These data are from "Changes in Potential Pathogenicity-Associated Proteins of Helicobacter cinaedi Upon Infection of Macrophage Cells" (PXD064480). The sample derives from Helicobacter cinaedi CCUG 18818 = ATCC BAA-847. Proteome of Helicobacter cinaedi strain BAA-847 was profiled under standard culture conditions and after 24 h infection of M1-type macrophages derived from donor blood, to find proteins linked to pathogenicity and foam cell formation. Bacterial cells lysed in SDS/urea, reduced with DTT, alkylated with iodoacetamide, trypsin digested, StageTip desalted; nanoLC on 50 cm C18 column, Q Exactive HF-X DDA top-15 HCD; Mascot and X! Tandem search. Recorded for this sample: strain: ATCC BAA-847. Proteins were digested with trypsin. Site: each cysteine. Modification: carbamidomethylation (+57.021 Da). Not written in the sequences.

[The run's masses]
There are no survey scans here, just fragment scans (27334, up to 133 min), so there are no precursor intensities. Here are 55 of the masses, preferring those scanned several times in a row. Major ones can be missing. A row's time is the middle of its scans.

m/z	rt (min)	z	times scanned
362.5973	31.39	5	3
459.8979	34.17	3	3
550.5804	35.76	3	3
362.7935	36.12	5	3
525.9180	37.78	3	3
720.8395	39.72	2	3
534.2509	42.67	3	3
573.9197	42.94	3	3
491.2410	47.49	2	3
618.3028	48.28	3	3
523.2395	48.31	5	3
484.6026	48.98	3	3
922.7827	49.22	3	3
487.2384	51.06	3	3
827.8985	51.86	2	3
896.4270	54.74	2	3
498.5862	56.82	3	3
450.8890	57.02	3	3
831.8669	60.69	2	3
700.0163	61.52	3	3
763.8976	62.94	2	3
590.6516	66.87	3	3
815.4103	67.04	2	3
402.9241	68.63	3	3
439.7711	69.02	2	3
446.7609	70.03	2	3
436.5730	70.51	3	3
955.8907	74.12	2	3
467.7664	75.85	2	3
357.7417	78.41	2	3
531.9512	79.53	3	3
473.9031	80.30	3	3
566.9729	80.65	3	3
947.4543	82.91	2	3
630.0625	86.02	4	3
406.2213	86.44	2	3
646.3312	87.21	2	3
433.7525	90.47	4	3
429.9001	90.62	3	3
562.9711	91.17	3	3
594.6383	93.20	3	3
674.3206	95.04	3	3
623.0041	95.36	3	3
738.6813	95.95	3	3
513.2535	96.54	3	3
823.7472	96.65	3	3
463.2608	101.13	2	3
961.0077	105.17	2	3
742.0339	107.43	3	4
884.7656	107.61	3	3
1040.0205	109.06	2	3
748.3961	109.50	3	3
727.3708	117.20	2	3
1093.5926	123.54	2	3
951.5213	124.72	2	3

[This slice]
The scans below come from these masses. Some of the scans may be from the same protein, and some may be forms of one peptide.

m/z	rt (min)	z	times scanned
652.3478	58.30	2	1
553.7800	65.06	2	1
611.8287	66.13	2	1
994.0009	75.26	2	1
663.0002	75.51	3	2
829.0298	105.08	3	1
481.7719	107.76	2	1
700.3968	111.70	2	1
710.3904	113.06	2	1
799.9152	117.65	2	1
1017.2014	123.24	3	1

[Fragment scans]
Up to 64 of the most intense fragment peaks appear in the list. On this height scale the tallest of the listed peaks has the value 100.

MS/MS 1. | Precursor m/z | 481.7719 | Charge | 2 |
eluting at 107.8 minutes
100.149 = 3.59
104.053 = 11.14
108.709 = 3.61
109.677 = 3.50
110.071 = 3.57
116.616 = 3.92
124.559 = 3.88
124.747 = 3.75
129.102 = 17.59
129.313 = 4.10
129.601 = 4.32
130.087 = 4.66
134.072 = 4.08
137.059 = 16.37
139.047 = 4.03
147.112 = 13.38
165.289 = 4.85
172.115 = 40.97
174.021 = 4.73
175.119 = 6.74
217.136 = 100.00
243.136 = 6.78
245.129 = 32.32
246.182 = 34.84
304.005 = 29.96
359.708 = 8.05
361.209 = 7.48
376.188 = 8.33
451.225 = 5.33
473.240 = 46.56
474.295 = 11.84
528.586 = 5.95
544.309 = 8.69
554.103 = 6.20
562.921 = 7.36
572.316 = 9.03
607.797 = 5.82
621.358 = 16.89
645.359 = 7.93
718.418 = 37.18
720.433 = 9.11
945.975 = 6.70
Ion assignments: 217.14 a2, 473.24 PFLD internal, 718.42 y6, 246.18 y2, 245.13 b2, 129.10 y1-H2O, 621.36 y5, 147.11 y1, 474.30 y4, 104.05 imm(M), 376.19 FLD internal, 359.71 y6 2+, 361.21 y3, 130.09 y1-NH3
Candidates:
1. MIPFLDVK, 0.99
From: Erythromycin biosynthesis sensory transduction protein EryC1 (eryC, A0ABN0BAU2)

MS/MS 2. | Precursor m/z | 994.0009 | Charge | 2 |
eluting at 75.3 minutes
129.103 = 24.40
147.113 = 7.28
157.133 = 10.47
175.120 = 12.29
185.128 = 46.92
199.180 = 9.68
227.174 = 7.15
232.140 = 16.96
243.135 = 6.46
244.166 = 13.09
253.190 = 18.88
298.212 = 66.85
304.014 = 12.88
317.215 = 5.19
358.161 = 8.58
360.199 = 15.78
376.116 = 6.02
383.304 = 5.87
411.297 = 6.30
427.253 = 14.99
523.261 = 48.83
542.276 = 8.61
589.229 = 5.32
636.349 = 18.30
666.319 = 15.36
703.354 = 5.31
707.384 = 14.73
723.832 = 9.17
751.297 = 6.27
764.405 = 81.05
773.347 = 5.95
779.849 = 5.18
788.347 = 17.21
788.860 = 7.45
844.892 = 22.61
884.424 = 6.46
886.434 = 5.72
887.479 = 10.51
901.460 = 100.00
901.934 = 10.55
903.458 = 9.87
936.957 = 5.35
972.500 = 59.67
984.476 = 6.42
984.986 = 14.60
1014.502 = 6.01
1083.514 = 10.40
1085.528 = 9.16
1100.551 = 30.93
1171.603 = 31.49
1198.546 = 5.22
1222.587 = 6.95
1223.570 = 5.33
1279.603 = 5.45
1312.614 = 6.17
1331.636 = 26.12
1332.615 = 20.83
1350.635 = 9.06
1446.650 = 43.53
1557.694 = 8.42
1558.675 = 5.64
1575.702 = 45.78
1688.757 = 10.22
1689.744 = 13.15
Ion assignments: 901.46 y8, 764.41 y7, 298.21 b3, 972.50 y9, 523.26 y4, 185.13 b2, 1575.70 y14, 1446.65 y13, 1171.60 y11, 1100.55 y10, 1331.64 y12, 844.89 y15 2+, 636.35 y5, 788.35 y14 2+, 232.14 y2, 360.20 y3, 666.32 y12 2+, 427.25 AIIE internal, 707.38 y6, 984.99 parent-NH3 2+, 175.12 y1, 157.13 a2, 1688.76 y15, 199.18 II-CO internal, 723.83 y13 2+, 1085.53 b10, 1350.64 b13, 542.28 y10-NH3 2+, 358.16 IED internal, 1557.69 y14-H2O, 227.17 II internal, 1222.59 b11, 243.14 IE internal, 411.30 b4, 1014.50 b9, 383.30 a4, 886.43 b8, 1558.68 y14-NH3, 1279.60 b12, 936.96 y17 2+, 779.85 y14-NH3 2+
Candidates:
1. LAIIEDCAQAHGAIYQGR isolated at M+1, 0.99
From: Erythromycin biosynthesis sensory transduction protein EryC1 (eryC, A0ABN0BAU2)

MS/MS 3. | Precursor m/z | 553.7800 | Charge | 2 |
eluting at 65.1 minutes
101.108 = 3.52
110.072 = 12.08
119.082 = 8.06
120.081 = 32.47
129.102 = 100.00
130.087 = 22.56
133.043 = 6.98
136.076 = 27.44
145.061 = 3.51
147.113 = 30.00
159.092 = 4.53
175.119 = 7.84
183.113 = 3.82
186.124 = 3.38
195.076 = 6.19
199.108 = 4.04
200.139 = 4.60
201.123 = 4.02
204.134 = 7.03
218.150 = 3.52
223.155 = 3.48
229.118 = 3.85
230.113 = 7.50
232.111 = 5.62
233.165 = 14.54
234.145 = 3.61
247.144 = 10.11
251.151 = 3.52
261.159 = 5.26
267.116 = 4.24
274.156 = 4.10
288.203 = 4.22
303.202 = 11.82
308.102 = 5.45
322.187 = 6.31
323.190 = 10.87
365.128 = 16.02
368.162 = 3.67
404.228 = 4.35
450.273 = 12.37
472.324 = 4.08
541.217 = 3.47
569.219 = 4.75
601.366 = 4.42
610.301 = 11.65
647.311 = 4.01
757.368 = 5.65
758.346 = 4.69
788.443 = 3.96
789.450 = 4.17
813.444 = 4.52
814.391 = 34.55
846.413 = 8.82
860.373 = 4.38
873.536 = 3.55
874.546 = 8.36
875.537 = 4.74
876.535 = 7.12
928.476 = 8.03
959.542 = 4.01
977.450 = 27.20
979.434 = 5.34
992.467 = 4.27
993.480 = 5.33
Ion assignments: 129.10 y1-H2O, 814.39 y7, 120.08 imm(F), 147.11 y1, 136.08 imm(Y), 977.45 y8, 130.09 y1-NH3, 365.13 GFC internal, 450.27 y4, 303.20 y3, 610.30 y5, 133.04 imm(C(cam)), 757.37 y6, 860.37 b7, 274.16 b2-H2O, 368.16 YGF internal, 101.11 a1
Candidates:
1. KYGFCFGVK isolated at M+1, 0.99
From: 4-hydroxy-3-methylbut-2-enyl diphosphate reductase (ispH, A0AAI8MLJ8)

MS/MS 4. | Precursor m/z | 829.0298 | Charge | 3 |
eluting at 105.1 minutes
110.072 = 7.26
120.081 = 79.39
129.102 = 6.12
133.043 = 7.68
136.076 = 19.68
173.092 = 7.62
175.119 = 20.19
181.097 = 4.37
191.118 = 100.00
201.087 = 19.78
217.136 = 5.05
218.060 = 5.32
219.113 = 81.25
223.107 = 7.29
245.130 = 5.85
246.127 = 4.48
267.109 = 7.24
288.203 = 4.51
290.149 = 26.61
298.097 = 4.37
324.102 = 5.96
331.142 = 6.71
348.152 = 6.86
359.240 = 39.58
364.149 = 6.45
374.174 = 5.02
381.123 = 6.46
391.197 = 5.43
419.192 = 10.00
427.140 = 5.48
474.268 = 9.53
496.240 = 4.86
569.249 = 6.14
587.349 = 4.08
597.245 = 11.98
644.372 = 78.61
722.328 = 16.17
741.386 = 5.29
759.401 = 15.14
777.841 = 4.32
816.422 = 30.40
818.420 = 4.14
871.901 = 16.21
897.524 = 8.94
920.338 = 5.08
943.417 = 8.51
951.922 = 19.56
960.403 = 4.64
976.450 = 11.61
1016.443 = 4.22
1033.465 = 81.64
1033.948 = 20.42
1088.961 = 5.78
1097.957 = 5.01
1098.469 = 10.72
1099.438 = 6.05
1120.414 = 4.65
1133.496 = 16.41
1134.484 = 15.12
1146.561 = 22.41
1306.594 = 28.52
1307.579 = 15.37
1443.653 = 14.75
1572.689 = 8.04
Ion assignments: 191.12 a2, 1033.47 y10, 219.11 b2, 120.08 imm(F), 644.37 y6, 359.24 y3, 816.42 y8, 1306.59 y12, 290.15 b3, 1146.56 y11, 175.12 y1, 201.09 AE internal, 136.08 imm(Y), 951.92 y17 2+, 1133.50 y20 2+, 871.90 y16 2+, 722.33 y13 2+, 759.40 y7, 1443.65 y13, 976.45 y9, 419.19 b4, 474.27 y4, 1572.69 y14, 133.04 imm(C(cam)), 173.09 AE-CO internal, 110.07 imm(H), 267.11 EH internal, 348.15 FAE internal, 331.14 CGI internal, 381.12 YCG internal, 364.15 AEY internal, 324.10 YC internal, 1088.96 y19-H2O 2+, 427.14 EHC internal, 391.20 a4, 218.06 CG internal, 741.39 y7-H2O, 288.20 y2, 298.10 HC internal, 777.84 y14-H2O 2+, 1016.44 y10-NH3, 587.35 y5
Candidates:
1. AFAEYCGIEHCIGCGN[+0.9840]GLDALR isolated at M+1, 0.90
From: Erythromycin biosynthesis sensory transduction protein EryC1 (eryC, A0ABN0BAU2)

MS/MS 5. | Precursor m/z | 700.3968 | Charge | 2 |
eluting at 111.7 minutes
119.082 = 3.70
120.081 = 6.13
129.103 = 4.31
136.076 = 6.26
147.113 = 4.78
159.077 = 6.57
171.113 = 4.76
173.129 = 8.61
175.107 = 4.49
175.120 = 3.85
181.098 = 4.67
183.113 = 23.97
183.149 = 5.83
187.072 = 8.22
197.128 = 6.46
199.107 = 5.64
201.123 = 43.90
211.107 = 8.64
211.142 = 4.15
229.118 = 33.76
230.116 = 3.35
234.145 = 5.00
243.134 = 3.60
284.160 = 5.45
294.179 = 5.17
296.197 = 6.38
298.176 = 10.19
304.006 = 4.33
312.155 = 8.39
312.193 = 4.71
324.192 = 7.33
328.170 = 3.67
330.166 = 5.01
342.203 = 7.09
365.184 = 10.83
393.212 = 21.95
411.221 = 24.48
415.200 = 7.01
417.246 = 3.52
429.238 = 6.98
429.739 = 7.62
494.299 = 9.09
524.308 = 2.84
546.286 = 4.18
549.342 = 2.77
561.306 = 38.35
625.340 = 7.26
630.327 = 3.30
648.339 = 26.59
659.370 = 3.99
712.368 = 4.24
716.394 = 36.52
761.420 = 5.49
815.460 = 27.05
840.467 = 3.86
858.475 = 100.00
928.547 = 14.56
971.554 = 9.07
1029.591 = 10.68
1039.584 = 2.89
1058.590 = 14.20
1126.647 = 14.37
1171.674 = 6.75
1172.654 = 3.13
Ion assignments: 858.48 y8, 201.12 a2, 561.31 y5, 229.12 b2, 648.34 y6, 411.22 b4-H2O, 1058.59 y10, 365.18 y3, 298.18 SLP internal, 494.30 PISPV internal, 971.55 y9, 211.11 b2-H2O, 429.74 y8 2+, 324.19 b3-H2O, 625.34 PISPVM internal, 342.20 b3, 415.20 SPVM internal, 429.24 b4, 1171.67 y11, 197.13 PV internal, 183.15 LP-CO internal, 761.42 y7, 284.16 SPV internal, 234.15 y2, 147.11 y1, 129.10 y1-H2O, 211.14 LP internal, 840.47 y8-H2O, 328.17 PVM internal, 630.33 y6-H2O, 524.31 b5-H2O
Candidates:
1. EVLSLPISPVMSK, 0.99
From: Erythromycin biosynthesis sensory transduction protein EryC1 (eryC, A0ABN0BAU2)

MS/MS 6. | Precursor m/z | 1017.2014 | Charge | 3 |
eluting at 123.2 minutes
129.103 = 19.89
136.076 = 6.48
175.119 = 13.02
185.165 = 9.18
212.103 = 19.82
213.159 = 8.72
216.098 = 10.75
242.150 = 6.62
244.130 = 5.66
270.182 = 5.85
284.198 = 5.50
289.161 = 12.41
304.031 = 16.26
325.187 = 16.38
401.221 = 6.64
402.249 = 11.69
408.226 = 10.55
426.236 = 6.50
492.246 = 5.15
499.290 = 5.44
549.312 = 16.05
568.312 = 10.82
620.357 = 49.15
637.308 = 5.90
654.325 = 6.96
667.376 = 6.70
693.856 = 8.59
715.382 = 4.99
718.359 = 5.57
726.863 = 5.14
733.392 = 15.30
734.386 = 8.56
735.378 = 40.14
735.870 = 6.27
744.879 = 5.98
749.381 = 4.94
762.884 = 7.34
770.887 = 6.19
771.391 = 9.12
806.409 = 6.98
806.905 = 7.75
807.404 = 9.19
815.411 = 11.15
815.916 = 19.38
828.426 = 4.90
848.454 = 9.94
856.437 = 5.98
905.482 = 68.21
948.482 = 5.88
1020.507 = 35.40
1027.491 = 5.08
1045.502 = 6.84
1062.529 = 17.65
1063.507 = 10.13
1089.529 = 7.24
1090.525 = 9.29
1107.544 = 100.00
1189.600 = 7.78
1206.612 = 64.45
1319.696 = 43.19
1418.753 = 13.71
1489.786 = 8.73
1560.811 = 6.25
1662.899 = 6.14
Ion assignments: nothing assigned
Candidates: unassigned

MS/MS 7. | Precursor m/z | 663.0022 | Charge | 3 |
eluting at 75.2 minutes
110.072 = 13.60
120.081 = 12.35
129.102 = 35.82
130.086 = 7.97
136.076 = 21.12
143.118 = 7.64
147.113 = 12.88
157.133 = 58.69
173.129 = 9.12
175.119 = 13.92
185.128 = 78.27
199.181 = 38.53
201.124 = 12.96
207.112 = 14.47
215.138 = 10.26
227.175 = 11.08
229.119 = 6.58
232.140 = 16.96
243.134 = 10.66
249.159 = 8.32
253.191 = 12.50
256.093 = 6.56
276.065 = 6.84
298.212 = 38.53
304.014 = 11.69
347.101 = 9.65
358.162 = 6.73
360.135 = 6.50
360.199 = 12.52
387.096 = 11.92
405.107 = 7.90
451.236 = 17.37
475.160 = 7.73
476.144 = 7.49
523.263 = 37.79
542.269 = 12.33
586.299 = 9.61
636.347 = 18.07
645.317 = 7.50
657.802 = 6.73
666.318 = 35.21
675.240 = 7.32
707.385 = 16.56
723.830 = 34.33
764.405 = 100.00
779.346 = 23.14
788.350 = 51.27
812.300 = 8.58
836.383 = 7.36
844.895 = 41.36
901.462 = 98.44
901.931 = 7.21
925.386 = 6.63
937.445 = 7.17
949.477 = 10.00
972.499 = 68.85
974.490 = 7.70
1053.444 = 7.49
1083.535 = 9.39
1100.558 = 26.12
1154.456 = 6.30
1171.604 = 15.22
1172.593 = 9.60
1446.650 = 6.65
Ion assignments: 764.41 y7, 901.46 y8, 185.13 b2, 972.50 y9, 157.13 a2, 788.35 y14 2+, 844.90 y15 2+, 199.18 II-CO internal, 298.21 b3, 523.26 y4, 666.32 y12 2+, 723.83 y13 2+, 1100.56 y10, 779.35 y14-H2O 2+, 136.08 imm(Y), 636.35 y5, 451.24 y8 2+, 232.14 y2, 707.39 y6, 1171.60 y11, 175.12 y1, 110.07 imm(H), 360.20 y3, 542.27 y10-NH3 2+, 387.10 EDC-H2O internal, 227.18 II internal, 243.13 IE internal, 215.14 IE-CO internal, 347.10 DCA internal, 586.30 y11 2+, 1083.54 y10-NH3, 405.11 EDC internal, 475.16 DCAQ internal, 476.14 EDCA internal, 836.38 y15-NH3 2+, 276.07 DC internal, 358.16 IED internal, 657.80 y12-NH3 2+, 1446.65 y13, 360.14 CAQ internal
Candidates:
1. LAIIEDCAQAHGAIYQGR isolated at M+1, 0.99
From: Erythromycin biosynthesis sensory transduction protein EryC1 (eryC, A0ABN0BAU2)

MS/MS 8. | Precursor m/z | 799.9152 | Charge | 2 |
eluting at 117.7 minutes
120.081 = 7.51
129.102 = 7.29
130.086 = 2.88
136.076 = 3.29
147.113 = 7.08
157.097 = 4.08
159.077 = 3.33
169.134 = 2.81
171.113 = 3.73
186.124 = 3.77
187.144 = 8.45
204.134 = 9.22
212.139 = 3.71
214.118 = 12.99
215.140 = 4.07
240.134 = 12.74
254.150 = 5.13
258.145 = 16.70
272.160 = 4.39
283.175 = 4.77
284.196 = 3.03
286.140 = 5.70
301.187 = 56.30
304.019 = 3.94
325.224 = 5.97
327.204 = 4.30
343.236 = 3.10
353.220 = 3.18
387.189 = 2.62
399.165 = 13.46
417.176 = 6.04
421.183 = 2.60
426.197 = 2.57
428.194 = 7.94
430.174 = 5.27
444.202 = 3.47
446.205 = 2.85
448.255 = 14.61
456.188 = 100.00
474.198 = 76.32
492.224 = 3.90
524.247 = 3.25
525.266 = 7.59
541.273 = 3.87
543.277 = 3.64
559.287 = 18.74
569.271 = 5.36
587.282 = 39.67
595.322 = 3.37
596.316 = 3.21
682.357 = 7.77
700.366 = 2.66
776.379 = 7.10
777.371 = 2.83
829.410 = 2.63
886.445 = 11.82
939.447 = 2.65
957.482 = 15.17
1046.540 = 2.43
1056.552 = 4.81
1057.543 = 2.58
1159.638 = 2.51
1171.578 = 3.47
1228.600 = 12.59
Ion assignments: 301.19 y3, 258.15 b3, 957.48 y9, 448.26 y4, 240.13 b3-H2O, 1228.60 y12, 886.45 y8, 204.13 y2, 682.36 y6, 525.27 b6-H2O, 120.08 imm(F), 129.10 a2, 147.11 y1, 286.14 LGD internal, 254.15 GTL-H2O internal, 1056.55 y10, 283.18 y3-H2O, 272.16 GTL internal, 157.10 b2, 186.12 y2-H2O, 543.28 b6, 1171.58 y11, 595.32 y5, 353.22 b4-H2O, 130.09 y1-NH3, 387.19 TLGD internal
Candidates:
1. VGTLGDVAGFSFFPGK, 0.99
From: Erythromycin biosynthesis sensory transduction protein EryC1 (eryC, A0ABN0BAU2)

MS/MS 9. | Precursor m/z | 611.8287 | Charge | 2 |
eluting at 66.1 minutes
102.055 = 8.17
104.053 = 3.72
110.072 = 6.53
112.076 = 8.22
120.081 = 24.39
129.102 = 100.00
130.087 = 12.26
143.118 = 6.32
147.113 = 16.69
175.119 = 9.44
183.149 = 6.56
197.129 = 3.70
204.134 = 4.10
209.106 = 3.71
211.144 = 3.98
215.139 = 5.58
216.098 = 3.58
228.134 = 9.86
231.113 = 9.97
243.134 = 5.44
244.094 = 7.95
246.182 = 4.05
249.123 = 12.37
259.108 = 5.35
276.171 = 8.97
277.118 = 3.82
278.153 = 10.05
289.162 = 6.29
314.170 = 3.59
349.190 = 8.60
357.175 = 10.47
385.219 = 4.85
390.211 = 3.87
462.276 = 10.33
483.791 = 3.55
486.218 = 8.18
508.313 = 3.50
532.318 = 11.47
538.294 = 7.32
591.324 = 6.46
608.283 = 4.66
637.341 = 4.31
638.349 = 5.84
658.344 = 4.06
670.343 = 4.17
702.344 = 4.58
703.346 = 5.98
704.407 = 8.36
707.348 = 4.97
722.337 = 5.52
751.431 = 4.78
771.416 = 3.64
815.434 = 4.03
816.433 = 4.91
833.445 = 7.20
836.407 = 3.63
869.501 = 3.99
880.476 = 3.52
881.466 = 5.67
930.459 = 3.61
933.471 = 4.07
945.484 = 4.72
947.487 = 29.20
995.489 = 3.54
Ion assignments: 129.10 y1-H2O, 947.49 y8, 120.08 imm(F), 147.11 y1, 130.09 y1-NH3, 357.18 NEL internal, 462.28 y4, 278.15 y2, 276.17 b2, 349.19 y3, 704.41 y6, 486.22 NELE internal, 102.06 imm(E), 538.29 y9 2+, 833.45 y7, 815.43 y7-H2O, 390.21 b3, 104.05 imm(M), 930.46 y8-NH3, 314.17 ELA internal
Candidates:
1. FKNELELAMK, 0.99
From: Erythromycin biosynthesis sensory transduction protein EryC1 (eryC, A0ABN0BAU2)

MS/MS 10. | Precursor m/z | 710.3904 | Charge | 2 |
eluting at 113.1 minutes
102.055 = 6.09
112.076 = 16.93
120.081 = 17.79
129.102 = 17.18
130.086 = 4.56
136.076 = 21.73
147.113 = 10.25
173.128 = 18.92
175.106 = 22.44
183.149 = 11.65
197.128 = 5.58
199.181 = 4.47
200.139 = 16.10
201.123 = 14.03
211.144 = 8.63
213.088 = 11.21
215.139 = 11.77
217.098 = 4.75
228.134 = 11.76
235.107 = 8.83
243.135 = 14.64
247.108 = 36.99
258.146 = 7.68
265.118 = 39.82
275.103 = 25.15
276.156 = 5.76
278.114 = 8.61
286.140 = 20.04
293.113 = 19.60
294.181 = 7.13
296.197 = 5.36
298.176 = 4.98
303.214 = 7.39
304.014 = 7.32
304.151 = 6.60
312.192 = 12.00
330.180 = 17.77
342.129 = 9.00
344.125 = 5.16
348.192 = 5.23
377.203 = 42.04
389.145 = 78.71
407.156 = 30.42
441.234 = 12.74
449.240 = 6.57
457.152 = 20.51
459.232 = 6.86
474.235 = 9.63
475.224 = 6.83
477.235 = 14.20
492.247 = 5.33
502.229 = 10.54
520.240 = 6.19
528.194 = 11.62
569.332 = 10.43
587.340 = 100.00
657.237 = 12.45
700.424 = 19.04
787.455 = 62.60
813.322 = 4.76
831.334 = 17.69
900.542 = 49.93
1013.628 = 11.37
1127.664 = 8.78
Ion assignments: 587.34 y5, 389.15 b3-H2O, 787.46 y7, 900.54 y8, 377.20 y3, 265.12 a2, 407.16 b3, 275.10 b2-H2O, 136.08 imm(Y), 293.11 b2, 700.42 y6, 173.13 LS-CO internal, 129.10 y1-H2O, 200.14 NL-CO internal, 201.12 LS internal, 441.23 PITE internal, 312.19 PIT internal, 215.14 IT internal, 228.13 NL internal, 183.15 LP-CO internal, 1013.63 y9, 502.23 b4-H2O, 569.33 y5-H2O, 147.11 y1, 1127.66 y10, 211.14 LP internal, 278.11 YN internal, 258.15 y2-H2O, 294.18 PIT-H2O internal, 520.24 b4, 102.06 a1, 276.16 y2, 197.13 IT-H2O internal, 492.25 a4, 298.18 SLP internal, 130.09 y1-NH3
Candidates:
1. EYNLLSLPITEK, 0.99
From: Erythromycin biosynthesis sensory transduction protein EryC1 (eryC, A0ABN0BAU2)

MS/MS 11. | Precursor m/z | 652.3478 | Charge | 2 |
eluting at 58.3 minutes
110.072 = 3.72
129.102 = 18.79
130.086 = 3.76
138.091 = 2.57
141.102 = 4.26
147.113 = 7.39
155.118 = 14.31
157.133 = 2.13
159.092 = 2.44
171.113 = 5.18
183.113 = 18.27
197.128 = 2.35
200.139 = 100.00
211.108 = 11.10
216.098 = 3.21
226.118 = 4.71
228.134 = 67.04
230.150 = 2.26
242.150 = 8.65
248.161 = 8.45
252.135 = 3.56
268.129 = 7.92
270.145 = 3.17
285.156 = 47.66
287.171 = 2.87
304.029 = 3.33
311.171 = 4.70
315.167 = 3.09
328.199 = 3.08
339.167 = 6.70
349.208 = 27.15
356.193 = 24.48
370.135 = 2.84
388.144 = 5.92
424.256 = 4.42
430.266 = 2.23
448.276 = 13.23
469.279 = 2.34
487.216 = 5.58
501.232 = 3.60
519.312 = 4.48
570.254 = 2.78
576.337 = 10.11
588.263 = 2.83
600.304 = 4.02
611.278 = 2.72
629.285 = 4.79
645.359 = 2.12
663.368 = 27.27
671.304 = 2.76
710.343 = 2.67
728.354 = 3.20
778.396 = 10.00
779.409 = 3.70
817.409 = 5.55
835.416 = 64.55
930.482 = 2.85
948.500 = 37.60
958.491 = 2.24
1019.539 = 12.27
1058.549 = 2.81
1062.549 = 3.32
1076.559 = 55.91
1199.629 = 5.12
Ion assignments: 200.14 a2, 228.13 b2, 835.42 y9, 1076.56 y12, 285.16 b3, 948.50 y10, 663.37 y7, 349.21 y3, 356.19 b4, 129.10 y1-H2O, 448.28 y4, 1019.54 y11, 211.11 b2-NH3, 576.34 y6, 778.40 y8, 242.15 LGA internal, 248.16 y2, 268.13 b3-NH3, 147.11 y1, 339.17 b4-NH3, 817.41 y9-H2O, 171.11 LG internal, 519.31 y5, 130.09 y1-NH3, 216.10 SGA internal, 728.35 b8, 315.17 SGAV internal, 328.20 a4, 930.48 y10-H2O, 1058.55 y12-H2O, 710.34 b8-H2O, 469.28 b5, 230.15 y2-H2O, 430.27 y4-H2O, 645.36 y7-H2O
Candidates:
1. NLGALGDSGAVTTK, 0.99
From: Erythromycin biosynthesis sensory transduction protein EryC1 (eryC, A0ABN0BAU2)

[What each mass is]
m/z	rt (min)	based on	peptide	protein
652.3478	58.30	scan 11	NLGALGDSGAVTTK	eryC
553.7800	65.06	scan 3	KYGFCFGVK isolated at M+1	ispH
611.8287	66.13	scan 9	FKNELELAMK	eryC
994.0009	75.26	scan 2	LAIIEDCAQAHGAIYQGR isolated at M+1	eryC
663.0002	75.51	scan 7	LAIIEDCAQAHGAIYQGR isolated at M+1	eryC
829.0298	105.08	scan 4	AFAEYCGIEHCIGCGN[+0.9840]GLDALR isolated at M+1	eryC
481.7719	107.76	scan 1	MIPFLDVK	eryC
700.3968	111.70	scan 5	EVLSLPISPVMSK	eryC
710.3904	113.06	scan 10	EYNLLSLPITEK	eryC
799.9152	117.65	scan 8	VGTLGDVAGFSFFPGK	eryC
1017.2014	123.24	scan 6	unlabelled	-

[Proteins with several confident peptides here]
- Scans 1, 2, 4, 5, 7, 8, 9, 10 and 11: 8 peptides of Erythromycin biosynthesis sensory transduction protein EryC1 (eryC, A0ABN0BAU2). These scans cover residues 2-9, 15-24, 44-65, 152-169, 171-200, 322-333 and 337-349 of its 362 residues.